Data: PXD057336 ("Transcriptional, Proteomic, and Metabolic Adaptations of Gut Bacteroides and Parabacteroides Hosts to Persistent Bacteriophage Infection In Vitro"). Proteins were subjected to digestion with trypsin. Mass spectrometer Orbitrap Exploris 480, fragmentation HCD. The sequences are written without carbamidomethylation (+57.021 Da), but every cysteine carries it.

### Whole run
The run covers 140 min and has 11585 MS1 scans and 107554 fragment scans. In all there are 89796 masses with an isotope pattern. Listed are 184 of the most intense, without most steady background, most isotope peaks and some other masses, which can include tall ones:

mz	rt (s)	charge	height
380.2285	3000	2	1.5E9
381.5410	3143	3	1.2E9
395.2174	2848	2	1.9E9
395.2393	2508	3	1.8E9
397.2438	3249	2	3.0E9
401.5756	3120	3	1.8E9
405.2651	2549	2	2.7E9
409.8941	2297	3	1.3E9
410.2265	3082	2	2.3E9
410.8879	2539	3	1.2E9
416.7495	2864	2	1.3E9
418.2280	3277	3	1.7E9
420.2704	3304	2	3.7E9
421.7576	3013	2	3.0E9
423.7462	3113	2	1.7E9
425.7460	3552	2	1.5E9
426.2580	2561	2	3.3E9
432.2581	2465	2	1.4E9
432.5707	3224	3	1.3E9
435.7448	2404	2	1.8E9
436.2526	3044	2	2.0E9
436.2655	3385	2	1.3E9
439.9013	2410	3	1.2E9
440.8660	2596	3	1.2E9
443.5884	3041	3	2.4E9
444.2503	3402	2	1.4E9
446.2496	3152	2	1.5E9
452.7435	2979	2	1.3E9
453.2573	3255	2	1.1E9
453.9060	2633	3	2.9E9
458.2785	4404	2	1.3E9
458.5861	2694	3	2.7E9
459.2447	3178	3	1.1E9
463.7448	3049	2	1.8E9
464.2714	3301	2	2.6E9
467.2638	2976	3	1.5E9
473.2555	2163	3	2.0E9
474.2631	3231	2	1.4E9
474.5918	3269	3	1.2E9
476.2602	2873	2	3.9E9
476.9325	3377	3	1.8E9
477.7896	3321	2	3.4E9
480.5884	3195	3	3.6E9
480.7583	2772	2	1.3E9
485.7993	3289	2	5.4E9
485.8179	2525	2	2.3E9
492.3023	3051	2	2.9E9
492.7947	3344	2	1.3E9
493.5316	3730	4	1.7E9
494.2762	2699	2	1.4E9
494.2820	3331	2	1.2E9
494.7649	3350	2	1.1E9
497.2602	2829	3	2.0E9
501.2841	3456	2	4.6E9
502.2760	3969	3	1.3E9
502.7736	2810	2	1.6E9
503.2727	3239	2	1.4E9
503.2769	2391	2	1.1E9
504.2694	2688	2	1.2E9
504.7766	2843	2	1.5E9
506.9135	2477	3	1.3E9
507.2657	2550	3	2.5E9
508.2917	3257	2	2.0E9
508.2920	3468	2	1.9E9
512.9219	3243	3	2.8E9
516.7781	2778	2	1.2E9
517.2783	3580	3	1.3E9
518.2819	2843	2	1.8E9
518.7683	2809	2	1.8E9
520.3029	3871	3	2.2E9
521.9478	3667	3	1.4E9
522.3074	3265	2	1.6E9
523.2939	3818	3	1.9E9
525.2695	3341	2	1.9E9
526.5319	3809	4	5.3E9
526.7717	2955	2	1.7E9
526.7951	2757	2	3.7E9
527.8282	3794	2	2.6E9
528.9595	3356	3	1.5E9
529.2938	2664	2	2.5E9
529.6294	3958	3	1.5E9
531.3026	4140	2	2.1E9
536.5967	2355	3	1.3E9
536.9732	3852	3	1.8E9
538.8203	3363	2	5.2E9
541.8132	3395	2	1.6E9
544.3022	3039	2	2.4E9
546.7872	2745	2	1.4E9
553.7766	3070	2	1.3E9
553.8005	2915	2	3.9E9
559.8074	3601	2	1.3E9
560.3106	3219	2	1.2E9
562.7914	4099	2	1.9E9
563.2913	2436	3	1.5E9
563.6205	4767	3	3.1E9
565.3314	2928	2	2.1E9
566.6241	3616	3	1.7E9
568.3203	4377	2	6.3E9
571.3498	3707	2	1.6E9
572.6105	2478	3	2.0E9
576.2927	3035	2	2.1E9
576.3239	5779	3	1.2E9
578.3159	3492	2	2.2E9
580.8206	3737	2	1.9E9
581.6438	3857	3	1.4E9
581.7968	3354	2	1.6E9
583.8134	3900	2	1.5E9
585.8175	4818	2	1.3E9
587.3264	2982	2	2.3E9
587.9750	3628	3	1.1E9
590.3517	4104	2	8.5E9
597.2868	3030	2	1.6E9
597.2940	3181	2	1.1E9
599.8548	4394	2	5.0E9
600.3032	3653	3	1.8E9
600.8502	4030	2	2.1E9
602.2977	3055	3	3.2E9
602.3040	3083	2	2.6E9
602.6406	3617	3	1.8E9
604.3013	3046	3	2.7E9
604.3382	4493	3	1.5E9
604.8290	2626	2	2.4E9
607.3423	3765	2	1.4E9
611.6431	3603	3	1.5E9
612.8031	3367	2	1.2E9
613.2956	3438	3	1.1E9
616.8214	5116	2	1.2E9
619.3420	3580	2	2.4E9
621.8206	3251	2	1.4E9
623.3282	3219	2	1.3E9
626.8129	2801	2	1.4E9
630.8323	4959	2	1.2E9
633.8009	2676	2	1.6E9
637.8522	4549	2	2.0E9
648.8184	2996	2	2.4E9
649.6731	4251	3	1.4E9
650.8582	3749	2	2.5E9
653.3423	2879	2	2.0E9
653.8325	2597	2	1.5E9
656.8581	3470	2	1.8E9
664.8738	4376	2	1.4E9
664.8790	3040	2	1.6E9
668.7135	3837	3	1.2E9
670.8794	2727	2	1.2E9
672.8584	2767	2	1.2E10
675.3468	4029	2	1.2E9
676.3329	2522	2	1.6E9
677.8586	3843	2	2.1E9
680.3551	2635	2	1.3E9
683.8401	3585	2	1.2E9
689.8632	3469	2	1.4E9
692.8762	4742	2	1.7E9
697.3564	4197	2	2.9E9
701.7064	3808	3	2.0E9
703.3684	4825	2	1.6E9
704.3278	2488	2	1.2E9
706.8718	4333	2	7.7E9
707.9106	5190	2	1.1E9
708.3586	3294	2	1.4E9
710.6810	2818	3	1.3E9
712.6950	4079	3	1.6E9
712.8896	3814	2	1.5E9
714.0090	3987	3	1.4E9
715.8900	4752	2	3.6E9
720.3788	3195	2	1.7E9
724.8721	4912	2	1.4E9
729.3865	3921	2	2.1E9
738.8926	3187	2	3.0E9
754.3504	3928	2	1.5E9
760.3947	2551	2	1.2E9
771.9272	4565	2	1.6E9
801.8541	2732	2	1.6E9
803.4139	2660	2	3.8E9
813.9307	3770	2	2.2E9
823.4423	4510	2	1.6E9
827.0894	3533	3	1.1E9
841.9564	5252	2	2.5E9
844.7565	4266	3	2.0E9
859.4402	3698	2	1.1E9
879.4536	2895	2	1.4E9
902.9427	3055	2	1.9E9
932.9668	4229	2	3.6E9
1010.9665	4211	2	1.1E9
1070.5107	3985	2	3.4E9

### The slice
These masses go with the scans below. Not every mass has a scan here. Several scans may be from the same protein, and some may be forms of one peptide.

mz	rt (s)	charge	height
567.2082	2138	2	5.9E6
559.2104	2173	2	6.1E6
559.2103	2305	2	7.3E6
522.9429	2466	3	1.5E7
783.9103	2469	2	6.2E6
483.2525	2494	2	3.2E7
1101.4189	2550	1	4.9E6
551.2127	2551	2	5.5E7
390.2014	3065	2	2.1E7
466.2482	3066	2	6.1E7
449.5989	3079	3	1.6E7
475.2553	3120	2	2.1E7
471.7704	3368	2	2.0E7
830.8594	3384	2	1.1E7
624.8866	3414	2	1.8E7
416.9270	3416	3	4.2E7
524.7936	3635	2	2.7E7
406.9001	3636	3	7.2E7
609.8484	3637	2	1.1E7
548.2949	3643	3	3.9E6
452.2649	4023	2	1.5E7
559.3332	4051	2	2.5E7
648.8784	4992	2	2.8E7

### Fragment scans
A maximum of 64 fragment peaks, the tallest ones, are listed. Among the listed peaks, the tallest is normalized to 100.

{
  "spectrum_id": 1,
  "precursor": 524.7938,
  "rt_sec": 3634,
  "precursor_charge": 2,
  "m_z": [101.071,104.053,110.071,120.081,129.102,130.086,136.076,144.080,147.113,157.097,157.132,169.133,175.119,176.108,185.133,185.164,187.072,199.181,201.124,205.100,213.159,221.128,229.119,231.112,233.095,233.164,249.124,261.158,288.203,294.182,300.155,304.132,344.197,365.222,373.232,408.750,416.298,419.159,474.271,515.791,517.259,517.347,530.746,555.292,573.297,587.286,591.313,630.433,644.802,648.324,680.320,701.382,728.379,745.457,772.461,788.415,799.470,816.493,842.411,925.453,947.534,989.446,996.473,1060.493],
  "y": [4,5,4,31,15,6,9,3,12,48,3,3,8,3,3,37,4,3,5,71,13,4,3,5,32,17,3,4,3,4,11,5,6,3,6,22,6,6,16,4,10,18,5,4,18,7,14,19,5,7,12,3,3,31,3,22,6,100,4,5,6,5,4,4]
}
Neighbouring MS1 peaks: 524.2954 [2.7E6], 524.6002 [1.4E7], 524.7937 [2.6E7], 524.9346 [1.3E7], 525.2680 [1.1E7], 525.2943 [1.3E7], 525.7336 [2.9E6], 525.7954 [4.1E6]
Fragment ions:
ion	m/z
y1 +R	175.119
y2 +L	288.203
y3 +K	416.298
y4 +T	517.347
y5 +I	630.433
y6 +D	745.457
y6^2	373.232
y7 +A	816.493
y7^2	408.750
y8 +M	947.534
y8^2	474.271
b2 +TM	233.095
b3 +A	304.132
b4 +D	419.159
y7-17	799.470
a2	205.100
precursor-18^2	515.791
int(AD)	187.072
int(DI-28)	201.124
int(DI)	229.119
int(ADI)	300.155
immonium M	104.053
Interpretation: TMADITKLR
Estimated confidence: secure, 99%
From: Elongation factor Ts (tsf, A0A3E4I2N3, Bacteroides intestinalis)

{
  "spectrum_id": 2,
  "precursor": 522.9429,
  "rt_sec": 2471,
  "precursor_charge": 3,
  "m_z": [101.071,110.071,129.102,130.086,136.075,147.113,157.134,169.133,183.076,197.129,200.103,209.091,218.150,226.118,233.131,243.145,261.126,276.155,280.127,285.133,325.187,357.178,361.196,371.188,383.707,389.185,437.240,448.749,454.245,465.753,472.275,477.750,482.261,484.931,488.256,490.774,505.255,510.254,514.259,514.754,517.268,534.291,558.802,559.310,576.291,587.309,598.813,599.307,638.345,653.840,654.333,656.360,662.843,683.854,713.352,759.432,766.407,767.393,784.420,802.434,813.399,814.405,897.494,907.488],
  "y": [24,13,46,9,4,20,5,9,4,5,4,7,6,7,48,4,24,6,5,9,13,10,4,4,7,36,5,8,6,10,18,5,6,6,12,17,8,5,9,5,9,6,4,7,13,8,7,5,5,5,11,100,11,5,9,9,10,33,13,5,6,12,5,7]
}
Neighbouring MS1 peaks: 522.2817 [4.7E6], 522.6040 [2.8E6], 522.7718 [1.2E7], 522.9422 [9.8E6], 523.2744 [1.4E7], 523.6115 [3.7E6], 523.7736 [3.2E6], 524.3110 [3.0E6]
Fragment ions:
ion	m/z
y4	505.255
y5 +A	576.291
y6 +H	713.352
y6^2	357.178
y9^2 +AGI	477.750
y10^2 +I	534.291
y11^2 +E	598.813
y12^2 +Q	662.843
y13^3 +K	484.931
b2 +NK	243.145
y12-18^2	653.840
y12-17^2	654.333
b2-17	226.118
precursor-17^3	517.268
immonium Q	101.071
immonium H	110.071
Interpretation: NKQEIAGIHAAMQR
Estimated confidence: secure, 99%
From: Aminopeptidase P family protein (DWX27_16935, A0A415AEP2, Bacteroides intestinalis)
Likely also present: M(ox)LQPSPVEK/2 at m/z 522.77, with y1 147.113, b2 261.126, y2 276.155, b3 389.185, y4 472.275, y5 559.310, y6 656.360, y7 784.420

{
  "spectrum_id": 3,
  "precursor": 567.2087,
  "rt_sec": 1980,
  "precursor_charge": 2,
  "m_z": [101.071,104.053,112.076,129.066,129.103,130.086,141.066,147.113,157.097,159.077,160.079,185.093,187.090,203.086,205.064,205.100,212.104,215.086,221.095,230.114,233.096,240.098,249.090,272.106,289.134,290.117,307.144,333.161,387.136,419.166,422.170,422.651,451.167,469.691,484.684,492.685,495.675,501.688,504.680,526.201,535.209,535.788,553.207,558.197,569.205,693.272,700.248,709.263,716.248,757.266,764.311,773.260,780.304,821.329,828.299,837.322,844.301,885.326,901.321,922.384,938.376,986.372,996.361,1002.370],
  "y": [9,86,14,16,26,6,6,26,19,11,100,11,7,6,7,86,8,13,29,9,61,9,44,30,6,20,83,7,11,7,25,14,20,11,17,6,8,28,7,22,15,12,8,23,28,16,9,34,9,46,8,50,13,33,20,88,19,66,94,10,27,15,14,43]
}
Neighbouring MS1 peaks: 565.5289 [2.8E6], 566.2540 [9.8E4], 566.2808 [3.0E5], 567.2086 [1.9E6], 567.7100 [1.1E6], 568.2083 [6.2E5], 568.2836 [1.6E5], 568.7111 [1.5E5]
Fragment ions:
ion	m/z
y1 +K	147.113
y2 +C	307.144
y3 +D	422.170
y4 +M(ox)	569.205
y5 +M(ox)	716.248
y6 +G	773.260
y6^2	387.136
y7 +A	844.301
y7^2	422.651
y8 +G	901.321
y8^2	451.167
y9 +T	1002.370
y9^2	501.688
b2 +MT	233.096
b3 +G	290.117
y1-18	129.103
y1-17	130.086
y2-18	289.134
y6-64	709.263
y7-64	780.304
y8-64	837.322
y8-64^2	419.166
y9-64	938.376
y9-64^2	469.691
y9-18^2	492.685
b2-18	215.086
b3-18	272.106
a2	205.100
precursor-64^2	535.209
int(GA-28)	101.071
int(GA)	129.066
int(TG-18)	141.066
int(TG)	159.077
int(GM(ox))	205.064
int(TGA-18)	212.104
int(TGA)	230.114
immonium M	104.053
Interpretation: MTGAGM(ox)M(ox)DCK
Estimated confidence: secure, 99%
From: Elongation factor Ts (tsf, A0A3E4I2N3, Bacteroides intestinalis)

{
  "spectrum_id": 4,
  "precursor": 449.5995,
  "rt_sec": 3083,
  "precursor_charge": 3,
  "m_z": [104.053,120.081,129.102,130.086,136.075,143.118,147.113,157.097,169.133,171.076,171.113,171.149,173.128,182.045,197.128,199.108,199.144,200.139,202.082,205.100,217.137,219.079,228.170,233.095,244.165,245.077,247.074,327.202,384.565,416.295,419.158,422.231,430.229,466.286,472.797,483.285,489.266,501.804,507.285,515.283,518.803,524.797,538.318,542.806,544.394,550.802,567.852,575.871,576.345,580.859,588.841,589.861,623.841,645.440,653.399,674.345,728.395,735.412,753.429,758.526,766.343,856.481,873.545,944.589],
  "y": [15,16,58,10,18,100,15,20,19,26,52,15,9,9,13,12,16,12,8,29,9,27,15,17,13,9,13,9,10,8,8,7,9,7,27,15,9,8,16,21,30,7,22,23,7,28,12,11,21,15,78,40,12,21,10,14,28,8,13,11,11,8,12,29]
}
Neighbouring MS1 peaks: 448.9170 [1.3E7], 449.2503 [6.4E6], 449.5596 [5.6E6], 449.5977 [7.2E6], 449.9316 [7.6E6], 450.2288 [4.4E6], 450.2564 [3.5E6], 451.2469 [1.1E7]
Fragment ions:
ion	m/z
y1 +K	147.113
y3 +LR	416.295
y4 +K	544.394
y5 +T	645.440
y6 +I	758.526
y7 +D	873.545
y8 +A	944.589
y8^2	472.797
y9^2 +M	538.318
y10^2 +T	588.841
b2 +AV	171.113
y1-18	129.102
y1-17	130.086
y3-17^2	200.139
a2	143.118
a3	244.165
int(TMAD)	419.158
immonium M	104.053
Interpretation: AVTMADITKLRK
Estimated confidence: secure, 99%
From: Elongation factor Ts (tsf, A0A3E4I2N3, Bacteroides intestinalis)

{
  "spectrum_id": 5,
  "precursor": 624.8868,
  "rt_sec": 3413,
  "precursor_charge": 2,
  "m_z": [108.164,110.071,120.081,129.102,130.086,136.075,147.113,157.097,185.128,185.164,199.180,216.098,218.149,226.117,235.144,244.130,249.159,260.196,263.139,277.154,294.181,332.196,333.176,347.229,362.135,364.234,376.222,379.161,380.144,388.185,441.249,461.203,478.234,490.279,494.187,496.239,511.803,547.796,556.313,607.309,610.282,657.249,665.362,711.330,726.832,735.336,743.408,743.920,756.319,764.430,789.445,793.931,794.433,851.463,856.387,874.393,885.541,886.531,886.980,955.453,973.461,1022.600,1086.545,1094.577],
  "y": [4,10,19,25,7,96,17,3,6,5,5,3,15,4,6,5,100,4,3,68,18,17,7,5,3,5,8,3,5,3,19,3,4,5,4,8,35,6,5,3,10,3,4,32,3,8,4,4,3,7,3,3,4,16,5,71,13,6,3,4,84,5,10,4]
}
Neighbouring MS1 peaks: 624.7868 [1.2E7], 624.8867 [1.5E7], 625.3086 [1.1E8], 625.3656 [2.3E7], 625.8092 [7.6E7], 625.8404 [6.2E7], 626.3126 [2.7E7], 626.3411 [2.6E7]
Fragment ions:
ion	m/z
y1 +K	147.113
y2 +L	260.196
y9	885.541
y10 +H	1022.600
y10^2	511.803
b3 +IIH	364.234
y1-18	129.102
y1-17	130.086
a2	199.180
immonium H	110.071
Interpretation: IIHGASPVTLLK
Estimated confidence: probable, 90%
From: Aminopeptidase P family protein (DWX27_16935, A0A415AEP2, Bacteroides intestinalis)
Likely also present: YLVYTNYDAK/2 at m/z 625.31, with y2 218.149, b2 277.154, y3 333.176, b3 376.222, y4 496.239, y5 610.282, y6 711.330, y7 874.393, y8 973.461, y9 1086.545

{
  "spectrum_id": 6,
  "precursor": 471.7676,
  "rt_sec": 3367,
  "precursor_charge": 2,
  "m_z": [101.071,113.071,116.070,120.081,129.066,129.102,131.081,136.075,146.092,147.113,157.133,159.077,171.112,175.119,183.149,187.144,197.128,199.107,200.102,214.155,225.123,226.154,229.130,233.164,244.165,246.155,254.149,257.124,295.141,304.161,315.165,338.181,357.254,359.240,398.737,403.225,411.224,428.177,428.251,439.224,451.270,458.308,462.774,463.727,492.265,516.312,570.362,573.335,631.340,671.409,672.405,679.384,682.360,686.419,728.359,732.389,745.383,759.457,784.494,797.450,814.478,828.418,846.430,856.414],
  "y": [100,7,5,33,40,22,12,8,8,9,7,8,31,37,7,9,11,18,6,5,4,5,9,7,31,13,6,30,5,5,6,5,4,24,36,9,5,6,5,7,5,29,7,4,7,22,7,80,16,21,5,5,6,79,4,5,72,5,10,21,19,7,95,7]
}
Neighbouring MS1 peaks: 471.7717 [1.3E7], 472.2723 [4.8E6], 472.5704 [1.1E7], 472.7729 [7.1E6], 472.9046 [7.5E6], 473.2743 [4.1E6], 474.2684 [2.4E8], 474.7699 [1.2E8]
Fragment ions:
ion	m/z
y1 +R	175.119
y2 +A	246.155
y3 +L	359.240
y4 +V	458.308
y5 +D	573.335
y6 +L	686.419
y7 +Q	814.478
b2 +GA	129.066
b3 +Q	257.124
y7-17	797.450
y7-18^2	398.737
a2	101.071
a3	229.130
int(AQ)	200.102
Interpretation: GAQLDVLAR
Estimated confidence: probable, 90%
From: Aminopeptidase P family protein (DWX27_16935, A0A415AEP2, Bacteroides intestinalis)

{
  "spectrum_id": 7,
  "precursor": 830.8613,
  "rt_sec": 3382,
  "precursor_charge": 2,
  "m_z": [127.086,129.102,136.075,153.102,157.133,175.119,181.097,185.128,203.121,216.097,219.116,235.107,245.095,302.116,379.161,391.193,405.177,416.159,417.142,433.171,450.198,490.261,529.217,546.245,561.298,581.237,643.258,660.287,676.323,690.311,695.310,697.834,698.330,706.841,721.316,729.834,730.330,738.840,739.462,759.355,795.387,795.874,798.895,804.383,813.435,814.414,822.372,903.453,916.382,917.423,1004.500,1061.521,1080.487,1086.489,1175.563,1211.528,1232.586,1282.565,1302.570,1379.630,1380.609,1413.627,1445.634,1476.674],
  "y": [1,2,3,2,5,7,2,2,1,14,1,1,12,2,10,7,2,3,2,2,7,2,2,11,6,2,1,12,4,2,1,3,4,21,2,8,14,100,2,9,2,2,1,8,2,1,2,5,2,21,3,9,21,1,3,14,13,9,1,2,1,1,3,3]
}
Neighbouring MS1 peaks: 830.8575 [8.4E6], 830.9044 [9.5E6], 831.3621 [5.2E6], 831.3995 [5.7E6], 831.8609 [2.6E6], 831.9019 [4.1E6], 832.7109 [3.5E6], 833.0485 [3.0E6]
Fragment ions:
ion	m/z
y1 +R	175.119
y4 +PNC	546.245
y5 +N	660.287
y6 +V	759.355
y8 +SA	917.423
y9 +Y	1080.487
y10 +M	1211.528
y11 +A	1282.565
y12 +Y	1445.634
b2 +TN	216.097
b3 +Y	379.161
b4 +A	450.198
b5 +M	581.237
y4-17	529.217
y5-17	643.258
b4-17	433.171
immonium Y	136.075
Interpretation: TNYAMYSAVNPNCR
Estimated confidence: secure, 99%
From: Aminopeptidase P family protein (DWX27_16935, A0A415AEP2, Bacteroides intestinalis)
Likely also present: ALPM(ox)GNGTVQDAVTDR/2 at m/z 830.90, with b2 185.128, y3 391.193, y4 490.261, y5 561.298, y6 676.323, y7 804.383, y8 903.453, y9 1004.500, y10 1061.521, y11 1175.563, y12 1232.586, y14 1476.674

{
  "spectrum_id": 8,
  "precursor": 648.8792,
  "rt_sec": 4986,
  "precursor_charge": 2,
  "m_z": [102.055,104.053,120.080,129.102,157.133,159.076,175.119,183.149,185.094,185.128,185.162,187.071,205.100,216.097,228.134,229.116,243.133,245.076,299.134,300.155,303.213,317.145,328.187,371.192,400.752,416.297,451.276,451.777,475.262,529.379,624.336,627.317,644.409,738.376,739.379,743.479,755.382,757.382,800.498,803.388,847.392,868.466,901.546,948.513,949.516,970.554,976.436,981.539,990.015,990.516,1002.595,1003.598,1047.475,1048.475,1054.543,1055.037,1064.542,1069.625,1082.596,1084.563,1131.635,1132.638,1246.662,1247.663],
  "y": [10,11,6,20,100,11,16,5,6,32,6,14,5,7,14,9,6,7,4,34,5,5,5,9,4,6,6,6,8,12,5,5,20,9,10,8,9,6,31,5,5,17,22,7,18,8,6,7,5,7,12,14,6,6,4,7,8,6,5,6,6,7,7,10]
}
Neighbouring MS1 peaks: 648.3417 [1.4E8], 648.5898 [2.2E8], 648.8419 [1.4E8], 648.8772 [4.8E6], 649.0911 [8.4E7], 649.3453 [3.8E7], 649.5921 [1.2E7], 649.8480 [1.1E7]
Fragment ions:
ion	m/z
y9	970.554
y10 +V	1069.625
b2 +IN	228.134
y1-18	129.102
b6-18	624.336
b11-18	1132.638
Interpretation: INVDSLLINPAK
Estimated confidence: uncertain, 60%
Runners-up: something else (uncertain, 40%)
From: Aminopeptidase P family protein (DWX27_16935, A0A415AEP2, Bacteroides intestinalis), if the peptide is right
Likely also present: ALDALEGFKGDNIDETTGVDIIKR/4 at m/z 648.34, with y1 175.119, b2 185.128, b3 300.155, y2 303.213, b4 371.192, y3 416.297, y4 529.379, y5 644.409, y6 743.479, y7 800.498, y8 901.546, y9 1002.595, y10 1131.635, y11 1246.662

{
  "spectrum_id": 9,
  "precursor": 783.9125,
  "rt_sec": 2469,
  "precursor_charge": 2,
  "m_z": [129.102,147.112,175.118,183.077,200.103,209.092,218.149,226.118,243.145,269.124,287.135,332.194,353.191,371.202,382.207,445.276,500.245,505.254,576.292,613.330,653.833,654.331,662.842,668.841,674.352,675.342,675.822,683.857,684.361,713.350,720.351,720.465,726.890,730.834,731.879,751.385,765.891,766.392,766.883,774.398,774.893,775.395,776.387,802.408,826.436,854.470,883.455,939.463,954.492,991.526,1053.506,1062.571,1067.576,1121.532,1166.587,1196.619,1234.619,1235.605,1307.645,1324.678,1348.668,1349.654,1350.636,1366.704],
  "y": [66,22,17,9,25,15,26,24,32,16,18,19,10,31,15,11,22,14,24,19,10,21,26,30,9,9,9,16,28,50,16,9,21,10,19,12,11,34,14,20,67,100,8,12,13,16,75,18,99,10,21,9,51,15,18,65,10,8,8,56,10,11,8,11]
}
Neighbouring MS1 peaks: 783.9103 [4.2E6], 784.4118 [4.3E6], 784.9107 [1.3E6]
Same neutral mass as scan 2, at another charge and at about the same time. Shared peaks include scan 2's b2, y4, y5, y6 and y12^2.
Fragment ions:
ion	m/z
y1 +R	175.118
y4 +AMQ	505.254
y5 +A	576.292
y6 +H	713.350
y7 +I	826.436
y8 +G	883.455
y9 +A	954.492
y10 +I	1067.576
y11 +E	1196.619
y12 +Q	1324.678
y12^2	662.842
y13^2 +K	726.890
b2 +NK	243.145
b3 +Q	371.202
b4 +E	500.245
b5 +I	613.330
b6 +A	684.361
b8 +GI	854.470
b9 +H	991.526
b10 +A	1062.571
y12-17	1307.645
y12-18^2	653.833
y12-17^2	654.331
b2-17	226.118
b3-18	353.191
precursor-17^2	775.395
Interpretation: NKQEIAGIHAAMQR
Estimated confidence: secure, 99%
From: Aminopeptidase P family protein (DWX27_16935, A0A415AEP2, Bacteroides intestinalis)

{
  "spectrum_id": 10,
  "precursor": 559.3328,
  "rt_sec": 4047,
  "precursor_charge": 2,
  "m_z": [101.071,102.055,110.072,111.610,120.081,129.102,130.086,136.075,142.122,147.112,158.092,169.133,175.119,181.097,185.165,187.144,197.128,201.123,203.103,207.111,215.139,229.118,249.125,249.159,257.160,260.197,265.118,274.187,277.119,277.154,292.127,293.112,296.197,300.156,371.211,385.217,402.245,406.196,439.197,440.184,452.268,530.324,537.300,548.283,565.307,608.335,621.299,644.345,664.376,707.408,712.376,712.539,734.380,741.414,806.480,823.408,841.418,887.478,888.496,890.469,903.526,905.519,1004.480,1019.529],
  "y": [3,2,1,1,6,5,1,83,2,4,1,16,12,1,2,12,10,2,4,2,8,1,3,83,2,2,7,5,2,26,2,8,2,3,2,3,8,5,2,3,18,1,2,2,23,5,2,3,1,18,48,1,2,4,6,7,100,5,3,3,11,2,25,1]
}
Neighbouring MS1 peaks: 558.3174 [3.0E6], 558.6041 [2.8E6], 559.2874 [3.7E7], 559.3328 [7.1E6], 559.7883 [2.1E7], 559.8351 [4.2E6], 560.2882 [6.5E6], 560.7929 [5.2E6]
Fragment ions:
ion	m/z
y1 +K	147.112
y2 +L	260.197
y4 +NY	537.300
y5 +A	608.335
y6 +V	707.408
y7 +V	806.480
y8 +P	903.526
y8^2	452.268
b2 +IT	215.139
y1-18	129.102
y1-17	130.086
b2-18	197.128
a2	187.144
int(PVV)	296.197
immonium Y	136.075
Interpretation: ITPVVANYLK
Estimated confidence: secure, 99%
From: Aminopeptidase P family protein (DWX27_16935, A0A415AEP2, Bacteroides intestinalis)

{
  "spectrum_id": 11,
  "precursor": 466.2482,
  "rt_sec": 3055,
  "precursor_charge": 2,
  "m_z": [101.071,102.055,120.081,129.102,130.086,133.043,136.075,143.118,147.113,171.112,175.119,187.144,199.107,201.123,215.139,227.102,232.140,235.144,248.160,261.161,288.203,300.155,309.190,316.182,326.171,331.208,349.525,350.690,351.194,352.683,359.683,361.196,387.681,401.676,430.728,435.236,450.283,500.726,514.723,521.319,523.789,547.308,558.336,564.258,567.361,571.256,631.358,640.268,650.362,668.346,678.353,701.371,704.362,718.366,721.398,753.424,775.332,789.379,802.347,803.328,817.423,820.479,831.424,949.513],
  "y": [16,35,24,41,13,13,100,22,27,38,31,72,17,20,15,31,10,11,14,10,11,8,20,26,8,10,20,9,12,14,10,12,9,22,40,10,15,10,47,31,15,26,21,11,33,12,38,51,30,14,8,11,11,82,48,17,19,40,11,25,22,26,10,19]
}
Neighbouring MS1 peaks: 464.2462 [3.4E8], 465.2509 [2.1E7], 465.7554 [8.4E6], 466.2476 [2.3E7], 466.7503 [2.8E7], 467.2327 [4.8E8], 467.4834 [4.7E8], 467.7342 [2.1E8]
Fragment ions:
ion	m/z
y1 +K	147.113
y2 +T	248.160
y5 +ADI	547.308
y6 +M	678.353
y8^2 +VT(-h2o)	430.728
b2 +AV	171.112
b6	571.256
y1-18	129.102
y1-17	130.086
a2	143.118
Interpretation: AVT(-h2o)MADITK
Estimated confidence: uncertain, 40%
Runners-up: something else (uncertain, 60%)
From: Elongation factor Ts (tsf, A0A3E4I2N3, Bacteroides intestinalis), if the peptide is right

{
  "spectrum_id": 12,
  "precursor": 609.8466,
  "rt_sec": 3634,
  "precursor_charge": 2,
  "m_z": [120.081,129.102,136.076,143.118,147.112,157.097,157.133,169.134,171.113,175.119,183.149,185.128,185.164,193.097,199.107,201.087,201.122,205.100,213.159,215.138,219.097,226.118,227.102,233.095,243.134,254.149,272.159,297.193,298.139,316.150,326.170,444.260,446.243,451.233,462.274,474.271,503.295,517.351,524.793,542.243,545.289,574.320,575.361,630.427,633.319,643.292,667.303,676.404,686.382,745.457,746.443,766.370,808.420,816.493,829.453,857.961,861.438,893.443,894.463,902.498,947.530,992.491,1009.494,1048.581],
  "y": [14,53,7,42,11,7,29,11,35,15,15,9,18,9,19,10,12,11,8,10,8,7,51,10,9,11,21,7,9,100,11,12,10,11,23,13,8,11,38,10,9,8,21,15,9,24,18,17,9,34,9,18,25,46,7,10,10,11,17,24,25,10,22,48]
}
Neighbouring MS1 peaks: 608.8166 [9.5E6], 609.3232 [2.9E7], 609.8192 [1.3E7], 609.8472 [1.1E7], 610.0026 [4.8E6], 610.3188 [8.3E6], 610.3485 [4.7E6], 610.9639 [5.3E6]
Against scan 4, the neutral mass is about 128.10 Da lighter. The peaks in common include that scan's b2. Shifted by that mass, divided by the ion's charge: that scan's y5 to 517.351 (y4 here), y6 to 630.427 (y5 here), y7 to 745.457 (y6 here), y8 to 816.493 (y7 here), y9^2 to 474.271 (y8^2 here).
Fragment ions:
ion	m/z
y1 +R	175.119
y4 +TKL	517.351
y5 +I	630.427
y6 +D	745.457
y7 +A	816.493
y8 +M	947.530
y8^2	474.271
y9 +T	1048.581
y9^2	524.793
y10^2 +V	574.320
b2 +AV	171.113
b3 +T	272.159
b3-18	254.149
a2	143.118
Interpretation: AVTMADITKLR
Estimated confidence: secure, 99%
From: Elongation factor Ts (tsf, A0A3E4I2N3, Bacteroides intestinalis)

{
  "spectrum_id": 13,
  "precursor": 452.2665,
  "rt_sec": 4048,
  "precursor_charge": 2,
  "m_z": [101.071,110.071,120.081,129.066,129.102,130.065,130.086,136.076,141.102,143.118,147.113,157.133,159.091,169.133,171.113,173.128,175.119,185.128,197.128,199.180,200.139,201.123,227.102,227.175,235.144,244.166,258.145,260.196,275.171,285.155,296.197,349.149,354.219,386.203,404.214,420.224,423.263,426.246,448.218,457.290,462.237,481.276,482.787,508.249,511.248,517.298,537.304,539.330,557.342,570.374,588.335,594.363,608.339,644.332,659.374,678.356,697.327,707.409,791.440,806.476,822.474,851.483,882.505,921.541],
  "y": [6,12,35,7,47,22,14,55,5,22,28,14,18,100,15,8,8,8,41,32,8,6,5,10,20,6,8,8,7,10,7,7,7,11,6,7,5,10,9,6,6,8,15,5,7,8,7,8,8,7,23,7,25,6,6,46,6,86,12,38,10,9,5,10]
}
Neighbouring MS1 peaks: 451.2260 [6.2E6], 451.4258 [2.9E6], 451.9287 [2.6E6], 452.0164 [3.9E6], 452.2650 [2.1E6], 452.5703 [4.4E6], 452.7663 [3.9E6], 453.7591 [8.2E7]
Against scan 10, the neutral mass is about 214.13 Da lighter. Recurring here: scan 10's y1, y2, y4, y5, y6 and y7.
Fragment ions:
ion	m/z
y1 +K	147.113
y2 +L	260.196
y3 +Y	423.263
y4 +N	537.304
y5 +A	608.339
y6 +V	707.409
y7 +V	806.476
b2 +PV	197.128
b3 +V	296.197
b5 +AN	481.276
y1-18	129.102
y1-17	130.086
a2	169.133
int(VA-28)	143.118
int(VA)	171.113
int(VAN)	285.155
int(ANY)	349.149
int(VANY)	448.218
int(ANYL)	462.237
immonium Y	136.076
Interpretation: PVVANYLK
Estimated confidence: secure, 99%
From: Aminopeptidase P family protein (DWX27_16935, A0A415AEP2, Bacteroides intestinalis)

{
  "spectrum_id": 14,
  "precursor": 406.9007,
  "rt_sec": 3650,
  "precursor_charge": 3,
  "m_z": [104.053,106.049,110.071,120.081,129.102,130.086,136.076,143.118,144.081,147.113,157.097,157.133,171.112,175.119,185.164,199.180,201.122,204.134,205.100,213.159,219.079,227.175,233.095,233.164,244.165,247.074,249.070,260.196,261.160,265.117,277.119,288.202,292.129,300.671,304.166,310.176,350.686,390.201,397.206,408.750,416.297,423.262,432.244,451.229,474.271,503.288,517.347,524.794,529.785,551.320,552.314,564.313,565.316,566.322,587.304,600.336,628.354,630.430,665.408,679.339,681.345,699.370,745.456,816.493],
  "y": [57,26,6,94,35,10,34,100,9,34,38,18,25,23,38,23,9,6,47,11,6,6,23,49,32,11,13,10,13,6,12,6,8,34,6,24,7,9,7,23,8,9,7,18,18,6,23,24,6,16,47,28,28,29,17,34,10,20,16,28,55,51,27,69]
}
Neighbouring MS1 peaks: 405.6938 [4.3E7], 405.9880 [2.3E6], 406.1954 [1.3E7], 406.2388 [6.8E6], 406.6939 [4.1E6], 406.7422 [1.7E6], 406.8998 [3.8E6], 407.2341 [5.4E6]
Same neutral mass as scan 12, at another charge and at about the same time. Recurring here: scan 12's b2, y1, y4, y5, y6, y7, y8^2 and y9^2.
Fragment ions:
ion	m/z
y1 +R	175.119
y2 +L	288.202
y3 +K	416.297
y4 +T	517.347
y5 +I	630.430
y6 +D	745.456
y7 +A	816.493
y7^2	408.750
y8^2 +M	474.271
y9^2 +T	524.794
b2 +AV	171.112
a2	143.118
a3	244.165
immonium M	104.053
Interpretation: AVTMADITKLR
Estimated confidence: secure, 99%
From: Elongation factor Ts (tsf, A0A3E4I2N3, Bacteroides intestinalis)

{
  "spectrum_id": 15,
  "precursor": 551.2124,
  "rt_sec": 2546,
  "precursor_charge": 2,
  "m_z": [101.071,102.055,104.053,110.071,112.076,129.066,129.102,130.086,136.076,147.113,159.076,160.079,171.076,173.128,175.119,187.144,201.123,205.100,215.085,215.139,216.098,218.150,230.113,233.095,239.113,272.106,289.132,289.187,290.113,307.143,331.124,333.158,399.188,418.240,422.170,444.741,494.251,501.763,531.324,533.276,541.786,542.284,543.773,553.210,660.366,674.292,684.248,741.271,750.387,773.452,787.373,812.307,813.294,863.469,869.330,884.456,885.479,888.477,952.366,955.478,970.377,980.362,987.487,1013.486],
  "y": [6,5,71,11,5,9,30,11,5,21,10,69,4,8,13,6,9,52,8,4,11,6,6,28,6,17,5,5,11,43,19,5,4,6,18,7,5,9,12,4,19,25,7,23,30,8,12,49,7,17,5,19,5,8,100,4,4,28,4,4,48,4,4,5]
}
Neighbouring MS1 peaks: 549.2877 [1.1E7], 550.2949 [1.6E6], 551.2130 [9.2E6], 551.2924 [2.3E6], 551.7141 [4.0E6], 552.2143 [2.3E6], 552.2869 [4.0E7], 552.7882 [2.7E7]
Compared with scan 3, the neutral mass is about 31.99 Da lighter. The peaks in common include scan 3's b2, b3, y1, y2 and y3. Moved by the same mass: scan 3's y5 to 684.248, y6 to 741.271, y7 to 812.307, y8 to 869.330, y9 to 970.377.
Fragment ions:
ion	m/z
y1 +K	147.113
y2 +C	307.143
y3 +D	422.170
y4 +M	553.210
y5 +M	684.248
y6 +G	741.271
y7 +A	812.307
y8 +G	869.330
y9 +T	970.377
b2 +MT	233.095
b3 +G	290.113
y1-18	129.102
y1-17	130.086
y2-18	289.132
y9-18	952.366
b2-18	215.085
b3-18	272.106
a2	205.100
int(GA-28)	101.071
int(GA)	129.066
int(TG)	159.076
int(TGA)	230.113
immonium M	104.053
Interpretation: MTGAGMMDCK
Estimated confidence: secure, 99%
From: Elongation factor Ts (tsf, A0A3E4I2N3, Bacteroides intestinalis)

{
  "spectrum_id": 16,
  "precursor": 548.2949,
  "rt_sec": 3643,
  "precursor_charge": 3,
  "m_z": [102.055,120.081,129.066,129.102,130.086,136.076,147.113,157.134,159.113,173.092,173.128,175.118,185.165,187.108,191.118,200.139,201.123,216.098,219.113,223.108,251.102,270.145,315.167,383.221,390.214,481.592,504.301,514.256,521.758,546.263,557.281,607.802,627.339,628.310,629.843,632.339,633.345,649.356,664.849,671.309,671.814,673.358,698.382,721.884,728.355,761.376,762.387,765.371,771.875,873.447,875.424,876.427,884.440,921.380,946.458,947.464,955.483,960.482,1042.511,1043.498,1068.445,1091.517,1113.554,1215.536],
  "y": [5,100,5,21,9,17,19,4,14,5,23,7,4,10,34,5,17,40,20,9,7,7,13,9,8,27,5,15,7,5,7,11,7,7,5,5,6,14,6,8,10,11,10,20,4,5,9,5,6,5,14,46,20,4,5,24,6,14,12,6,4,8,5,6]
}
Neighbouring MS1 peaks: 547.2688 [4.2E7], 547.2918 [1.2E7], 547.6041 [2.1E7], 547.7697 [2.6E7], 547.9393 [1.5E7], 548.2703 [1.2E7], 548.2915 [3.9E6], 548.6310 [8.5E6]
Fragment ions:
ion	m/z
y1 +K	147.113
y10^2	629.843
y11^2 +S	673.358
y12^2 +P	721.884
y12^3	481.592
b2 +LS	201.123
y1-18	129.102
y1-17	130.086
y11-17^2	664.849
a2	173.128
immonium E	102.055
Interpretation: LSPSLNKEEQAWLK
Estimated confidence: probable, 90%
From: Aminopeptidase P family protein (DWX27_16935, A0A415AEP2, Bacteroides intestinalis)
Likely also present: TNVLTASAGEAIMAHR/3 at m/z 547.95, with y1 175.118, b2 216.098, b3 315.167, y4 514.256, y5 627.339, y8 884.440, y9 955.483, y10 1042.511

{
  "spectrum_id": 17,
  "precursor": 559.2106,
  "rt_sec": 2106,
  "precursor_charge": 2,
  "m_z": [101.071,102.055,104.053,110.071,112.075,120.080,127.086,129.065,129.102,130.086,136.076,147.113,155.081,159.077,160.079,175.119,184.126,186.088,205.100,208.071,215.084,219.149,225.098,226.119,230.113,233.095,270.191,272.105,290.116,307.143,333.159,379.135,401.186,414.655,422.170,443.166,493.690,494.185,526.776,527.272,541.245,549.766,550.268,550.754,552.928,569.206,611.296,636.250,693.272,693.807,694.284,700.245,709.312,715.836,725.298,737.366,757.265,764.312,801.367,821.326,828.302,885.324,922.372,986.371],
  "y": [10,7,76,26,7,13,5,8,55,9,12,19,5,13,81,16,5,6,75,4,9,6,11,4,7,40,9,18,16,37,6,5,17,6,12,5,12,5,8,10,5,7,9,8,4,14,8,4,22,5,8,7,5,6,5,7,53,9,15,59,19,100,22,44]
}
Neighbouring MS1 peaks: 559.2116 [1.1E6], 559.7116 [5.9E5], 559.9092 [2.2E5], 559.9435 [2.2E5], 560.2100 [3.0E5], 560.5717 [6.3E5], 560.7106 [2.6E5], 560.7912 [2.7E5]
Relative to scan 3, the neutral mass is about 16.00 Da lighter. Shared peaks include scan 3's b2, b3, y1, y2, y3 and y4. Shifted by that mass, divided by the ion's charge: scan 3's y5 to 700.245, y6 to 757.265, y6^2 to 379.135, y7 to 828.302, y7^2 to 414.655.
Fragment ions:
ion	m/z
y1 +K	147.113
y2 +C	307.143
y3 +D	422.170
y4 +M(ox)	569.206
y5 +M	700.245
y6 +G	757.265
y6^2	379.135
y7 +A	828.302
y7^2	414.655
y8 +G	885.324
y8^2	443.166
y9 +T	986.371
y9^2	493.690
b2 +MT	233.095
b3 +G	290.116
y1-18	129.102
y1-17	130.086
y5-64	636.250
y6-64	693.272
y8-64	821.326
y9-64	922.372
b2-18	215.084
b3-18	272.105
a2	205.100
int(GA-28)	101.071
int(GA)	129.065
int(TG)	159.077
int(GAG)	186.088
int(TGA)	230.113
immonium M	104.053
Interpretation: MTGAGMM(ox)DCK
Estimated confidence: probable, 95%
Runners-up: MTGAGM(ox)MDCK (outside chance, 5%)
Same sequence; the site is what is uncertain.
From: Elongation factor Ts (tsf, A0A3E4I2N3, Bacteroides intestinalis)

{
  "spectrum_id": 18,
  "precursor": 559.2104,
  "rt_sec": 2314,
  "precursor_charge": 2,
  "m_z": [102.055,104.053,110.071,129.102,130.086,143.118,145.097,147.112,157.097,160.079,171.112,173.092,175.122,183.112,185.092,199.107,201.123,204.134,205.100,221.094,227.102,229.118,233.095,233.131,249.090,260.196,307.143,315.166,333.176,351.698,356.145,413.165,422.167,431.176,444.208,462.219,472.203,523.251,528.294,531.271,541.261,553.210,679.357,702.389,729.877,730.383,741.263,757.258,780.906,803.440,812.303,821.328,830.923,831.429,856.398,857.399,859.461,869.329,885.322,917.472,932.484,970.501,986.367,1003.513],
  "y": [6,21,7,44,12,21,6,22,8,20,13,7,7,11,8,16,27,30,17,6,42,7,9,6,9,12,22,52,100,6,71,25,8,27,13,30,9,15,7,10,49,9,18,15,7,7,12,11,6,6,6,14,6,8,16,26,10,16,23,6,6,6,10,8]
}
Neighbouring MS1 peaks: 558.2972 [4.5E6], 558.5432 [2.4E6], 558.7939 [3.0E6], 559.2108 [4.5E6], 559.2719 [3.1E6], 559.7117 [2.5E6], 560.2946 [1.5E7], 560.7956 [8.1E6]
Same precursor as scan 17, but 3 min later. A modification may sit on another residue here, which would move the fragments between the two sites. The peaks in common include that scan's y1, y2 and y3.
Fragment ions:
ion	m/z
y1 +K	147.112
y2 +C	307.143
y3 +D	422.167
y4 +M	553.210
y7 +AGM	812.303
y8 +G	869.329
b2 +M(ox)T	249.090
y1-18	129.102
y1-17	130.086
b2-64	185.092
a2	221.094
immonium M	104.053
Interpretation: M(ox)TGAGMMDCK
Estimated confidence: favoured, 70%
Runners-up: MTGAGM(ox)MDCK (outside chance, 15%)
Same sequence; the site is what is uncertain.
From: Elongation factor Ts (tsf, A0A3E4I2N3, Bacteroides intestinalis)

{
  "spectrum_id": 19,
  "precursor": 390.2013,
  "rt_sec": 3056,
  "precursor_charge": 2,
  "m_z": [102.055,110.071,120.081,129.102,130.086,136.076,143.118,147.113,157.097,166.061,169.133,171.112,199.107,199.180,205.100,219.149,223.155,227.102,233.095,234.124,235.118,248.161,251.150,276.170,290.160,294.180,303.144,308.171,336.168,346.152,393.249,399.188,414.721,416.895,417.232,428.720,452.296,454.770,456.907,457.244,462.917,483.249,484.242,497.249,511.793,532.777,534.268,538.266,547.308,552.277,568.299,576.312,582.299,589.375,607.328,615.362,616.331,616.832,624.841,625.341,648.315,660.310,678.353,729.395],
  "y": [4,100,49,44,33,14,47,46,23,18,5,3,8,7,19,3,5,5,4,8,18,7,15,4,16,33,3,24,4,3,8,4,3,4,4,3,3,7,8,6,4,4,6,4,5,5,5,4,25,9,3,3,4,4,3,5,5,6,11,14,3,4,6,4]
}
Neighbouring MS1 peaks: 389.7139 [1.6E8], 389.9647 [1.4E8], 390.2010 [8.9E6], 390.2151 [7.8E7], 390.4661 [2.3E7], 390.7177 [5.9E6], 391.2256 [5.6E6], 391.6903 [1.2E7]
Relative to scan 1, this peptide measures about 269.19 Da lighter. Recurring here: that scan's b2. Shifted by that mass: that scan's y3 to 147.113 (y1 here), y4 to 248.161 (y2 here), y7 to 547.308 (y5 here), y8 to 678.353 (y6 here).
Fragment ions:
ion	m/z
y1 +K	147.113
y2 +T	248.161
y5 +ADI	547.308
y6 +M	678.353
b2 +TM	233.095
y1-18	129.102
y1-17	130.086
a2	205.100
Interpretation: TMADITK
Estimated confidence: probable, 90%
From: Elongation factor Ts (tsf, A0A3E4I2N3, Bacteroides intestinalis)

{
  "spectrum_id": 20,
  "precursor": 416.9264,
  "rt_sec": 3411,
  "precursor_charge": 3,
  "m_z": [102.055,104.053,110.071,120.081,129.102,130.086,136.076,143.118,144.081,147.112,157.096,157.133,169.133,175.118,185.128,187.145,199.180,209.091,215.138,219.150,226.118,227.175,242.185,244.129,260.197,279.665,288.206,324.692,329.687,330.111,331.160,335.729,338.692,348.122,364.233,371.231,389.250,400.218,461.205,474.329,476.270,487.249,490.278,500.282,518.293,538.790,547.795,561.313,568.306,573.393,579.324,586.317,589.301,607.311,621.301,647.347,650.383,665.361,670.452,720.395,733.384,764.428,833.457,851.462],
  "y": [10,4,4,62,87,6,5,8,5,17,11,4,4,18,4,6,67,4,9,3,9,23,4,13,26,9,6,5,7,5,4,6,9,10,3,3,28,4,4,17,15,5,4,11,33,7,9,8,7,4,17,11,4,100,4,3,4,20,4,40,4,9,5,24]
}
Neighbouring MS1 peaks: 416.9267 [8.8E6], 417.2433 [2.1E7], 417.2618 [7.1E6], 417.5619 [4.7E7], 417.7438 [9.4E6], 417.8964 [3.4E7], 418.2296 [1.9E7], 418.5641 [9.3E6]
The same neutral mass as scan 5, at another charge and at about the same time. The peaks in common include scan 5's b3, y1 and y2.
Fragment ions:
ion	m/z
y1 +K	147.112
y2 +L	260.197
y3^2 +L	187.145
y4 +T	474.329
y5 +V	573.393
y6 +P	670.452
y6^2	335.729
b2 +II	227.175
b3 +H	364.233
b6 +GAS	579.324
b7^2 +P	338.692
y1-18	129.102
y1-17	130.086
y2-18	242.185
b6-18	561.313
b7-18^2	329.687
a2	199.180
immonium H	110.071
Interpretation: IIHGASPVTLLK
Estimated confidence: secure, 99%
From: Aminopeptidase P family protein (DWX27_16935, A0A415AEP2, Bacteroides intestinalis)
Likely also present: GVDKSVFETLR/3 at m/z 417.56, with b2 157.096, y1 175.118, y3 389.250, b4 400.218, b5 487.249, y4 518.293, b6 586.317, y5 665.361, b7 733.384, y6 764.428, y7 851.462

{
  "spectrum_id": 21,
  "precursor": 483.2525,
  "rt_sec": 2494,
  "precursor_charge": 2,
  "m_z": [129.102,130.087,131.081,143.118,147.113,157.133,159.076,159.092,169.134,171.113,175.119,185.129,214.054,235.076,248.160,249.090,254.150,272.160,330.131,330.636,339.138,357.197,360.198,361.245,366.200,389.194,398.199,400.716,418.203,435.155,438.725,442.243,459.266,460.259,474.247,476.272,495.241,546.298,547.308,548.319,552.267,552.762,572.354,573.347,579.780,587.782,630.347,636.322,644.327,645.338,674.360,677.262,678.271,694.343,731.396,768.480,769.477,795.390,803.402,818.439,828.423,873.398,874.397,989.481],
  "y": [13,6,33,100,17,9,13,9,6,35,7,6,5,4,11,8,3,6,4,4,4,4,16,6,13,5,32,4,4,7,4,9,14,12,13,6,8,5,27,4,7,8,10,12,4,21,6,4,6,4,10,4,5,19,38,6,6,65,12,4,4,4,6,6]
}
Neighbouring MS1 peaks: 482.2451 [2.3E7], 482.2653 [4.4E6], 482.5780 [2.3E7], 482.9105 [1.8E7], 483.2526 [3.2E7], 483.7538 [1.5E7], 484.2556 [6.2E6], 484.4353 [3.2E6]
Against scan 19, the neutral mass is about 186.10 Da heavier. Recurring here: that scan's y1, y2 and y5.
Fragment ions:
ion	m/z
y1 +K	147.113
y2 +T	248.160
y3 +I	361.245
y4 +D	476.272
y5 +A	547.308
y6 +M(ox)	694.343
y7 +T	795.390
y7^2	398.199
b2 +AV	171.113
b3 +T	272.160
y1-18	129.102
y1-17	130.087
y6-64	630.347
y7-64	731.396
y7-64^2	366.200
y7-18^2	389.194
y8-18^2	438.725
b3-18	254.150
a2	143.118
precursor-18^2	474.247
int(TM(ox))	249.090
int(TM(ox)AD)	435.155
Interpretation: AVTM(ox)ADITK
Estimated confidence: secure, 99%
From: Elongation factor Ts (tsf, A0A3E4I2N3, Bacteroides intestinalis)
Likely also present: SAIANWEQKNER/3 at m/z 482.57, with b2 159.076, y1 175.119, y3 418.203, y4 546.298, y5 674.360, y6 803.402, y7 989.481

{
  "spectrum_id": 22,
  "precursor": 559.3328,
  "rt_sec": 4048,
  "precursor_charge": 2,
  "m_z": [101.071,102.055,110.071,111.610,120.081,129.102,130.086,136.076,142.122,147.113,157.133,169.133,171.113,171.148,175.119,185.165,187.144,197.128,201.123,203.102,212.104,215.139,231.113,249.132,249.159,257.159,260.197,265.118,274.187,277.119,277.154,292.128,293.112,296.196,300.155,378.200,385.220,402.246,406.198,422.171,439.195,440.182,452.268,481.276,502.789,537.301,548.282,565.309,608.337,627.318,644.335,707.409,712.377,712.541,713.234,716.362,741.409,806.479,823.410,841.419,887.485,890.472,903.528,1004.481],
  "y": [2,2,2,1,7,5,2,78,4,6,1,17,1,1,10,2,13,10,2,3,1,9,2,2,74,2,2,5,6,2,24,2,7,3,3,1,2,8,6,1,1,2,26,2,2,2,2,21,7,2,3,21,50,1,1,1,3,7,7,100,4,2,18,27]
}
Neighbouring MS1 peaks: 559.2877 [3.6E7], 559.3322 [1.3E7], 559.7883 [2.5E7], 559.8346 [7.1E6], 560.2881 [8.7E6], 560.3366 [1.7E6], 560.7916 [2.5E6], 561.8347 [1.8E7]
Same precursor as scan 10 and at about the same time. Shared peaks include that scan's y1, y2, y4, y5, y6, y7, y8 and y8^2.
Fragment ions:
ion	m/z
y1 +K	147.113
y2 +L	260.197
y4 +NY	537.301
y5 +A	608.337
y6 +V	707.409
y7 +V	806.479
y8 +P	903.528
y8^2	452.268
y9^2 +T	502.789
b2 +IT	215.139
y1-18	129.102
y1-17	130.086
b2-18	197.128
a2	187.144
int(PVV)	296.196
int(PVVAN)	481.276
int(PVVANY)	644.335
immonium Y	136.076
Interpretation: ITPVVANYLK
Estimated confidence: secure, 99%
From: Aminopeptidase P family protein (DWX27_16935, A0A415AEP2, Bacteroides intestinalis)

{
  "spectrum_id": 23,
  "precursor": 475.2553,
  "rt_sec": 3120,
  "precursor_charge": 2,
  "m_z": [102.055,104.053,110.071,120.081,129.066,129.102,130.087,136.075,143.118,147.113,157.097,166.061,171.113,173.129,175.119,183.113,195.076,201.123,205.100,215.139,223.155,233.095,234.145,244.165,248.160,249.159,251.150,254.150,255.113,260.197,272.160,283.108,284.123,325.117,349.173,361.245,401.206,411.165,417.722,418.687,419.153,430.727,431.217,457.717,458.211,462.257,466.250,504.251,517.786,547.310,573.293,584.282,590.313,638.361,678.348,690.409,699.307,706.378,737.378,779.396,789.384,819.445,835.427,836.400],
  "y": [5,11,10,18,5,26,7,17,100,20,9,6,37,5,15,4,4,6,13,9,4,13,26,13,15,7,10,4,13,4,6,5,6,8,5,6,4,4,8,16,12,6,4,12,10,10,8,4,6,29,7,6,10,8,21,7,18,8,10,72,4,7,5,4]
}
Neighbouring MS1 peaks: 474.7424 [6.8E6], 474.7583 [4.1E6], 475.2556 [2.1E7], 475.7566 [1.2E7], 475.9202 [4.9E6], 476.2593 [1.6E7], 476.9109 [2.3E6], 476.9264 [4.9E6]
Relative to scan 21, this peptide measures about 15.99 Da lighter. The peaks in common include scan 21's b2, b3, y1, y2, y3 and y5. Shifted by that mass: that scan's y6 to 678.348, y7 to 779.396.
Fragment ions:
ion	m/z
y1 +K	147.113
y2 +T	248.160
y3 +I	361.245
y5 +AD	547.310
y6 +M	678.348
y7 +T	779.396
b2 +AV	171.113
b3 +T	272.160
y1-18	129.102
y1-17	130.087
y8-18^2	430.727
b3-18	254.150
a2	143.118
a3	244.165
precursor-18^2	466.250
int(VT-28)	173.129
int(VT-18)	183.113
int(VT)	201.123
int(TM-28)	205.100
int(IT)	215.139
int(TM)	233.095
immonium M	104.053
Interpretation: AVTMADITK
Estimated confidence: secure, 99%
From: Elongation factor Ts (tsf, A0A3E4I2N3, Bacteroides intestinalis)
Likely also present: NPFQLDSK/2 at m/z 474.74, with y2 234.145, y3 349.173, y4 462.257, y5 590.313, y6 737.378

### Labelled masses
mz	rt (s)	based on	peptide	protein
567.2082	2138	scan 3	MTGAGM(ox)M(ox)DCK	tsf
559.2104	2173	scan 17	MTGAGMM(ox)DCK (site uncertain)	tsf
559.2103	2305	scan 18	M(ox)TGAGMMDCK (site uncertain)	tsf
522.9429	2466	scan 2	NKQEIAGIHAAMQR	Aminopeptidase P family protein (A0A415AEP2)
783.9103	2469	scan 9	NKQEIAGIHAAMQR	Aminopeptidase P family protein (A0A415AEP2)
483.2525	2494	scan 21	AVTM(ox)ADITK	tsf
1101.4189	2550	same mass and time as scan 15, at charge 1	MTGAGMMDCK	tsf
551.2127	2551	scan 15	MTGAGMMDCK	tsf
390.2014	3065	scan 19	TMADITK	tsf
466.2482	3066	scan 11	AVT(-h2o)MADITK (only a guess)	tsf, if the peptide is right
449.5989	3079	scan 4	AVTMADITKLRK	tsf
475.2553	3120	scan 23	AVTMADITK	tsf
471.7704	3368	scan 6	GAQLDVLAR	Aminopeptidase P family protein (A0A415AEP2)
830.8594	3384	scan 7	TNYAMYSAVNPNCR	Aminopeptidase P family protein (A0A415AEP2)
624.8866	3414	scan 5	IIHGASPVTLLK	Aminopeptidase P family protein (A0A415AEP2)
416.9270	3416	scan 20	IIHGASPVTLLK	Aminopeptidase P family protein (A0A415AEP2)
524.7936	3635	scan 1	TMADITKLR	tsf
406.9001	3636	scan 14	AVTMADITKLR	tsf
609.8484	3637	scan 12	AVTMADITKLR	tsf
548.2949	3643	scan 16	LSPSLNKEEQAWLK	Aminopeptidase P family protein (A0A415AEP2)
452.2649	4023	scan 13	PVVANYLK	Aminopeptidase P family protein (A0A415AEP2)
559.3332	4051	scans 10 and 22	ITPVVANYLK	Aminopeptidase P family protein (A0A415AEP2)
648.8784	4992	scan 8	INVDSLLINPAK (uncertain)	Aminopeptidase P family protein (A0A415AEP2), if the peptide is right

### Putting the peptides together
- Scans 1, 3, 4, 12, 14, 15, 17, 18, 19, 21 and 23: 6 peptides of Elongation factor Ts (tsf, A0A3E4I2N3, Bacteroides intestinalis). These scans cover residues 2-23 of its 330 residues. Scan 11 may belong here too.
- Scans 2, 5, 6, 7, 9, 10, 13, 16, 20 and 22: 7 peptides of Aminopeptidase P family protein (DWX27_16935, A0A415AEP2, Bacteroides intestinalis). These scans cover residues 236-245, 276-301, 305-318, 447-455 and 574-587 of its 593 residues. Scan 8 may belong here too.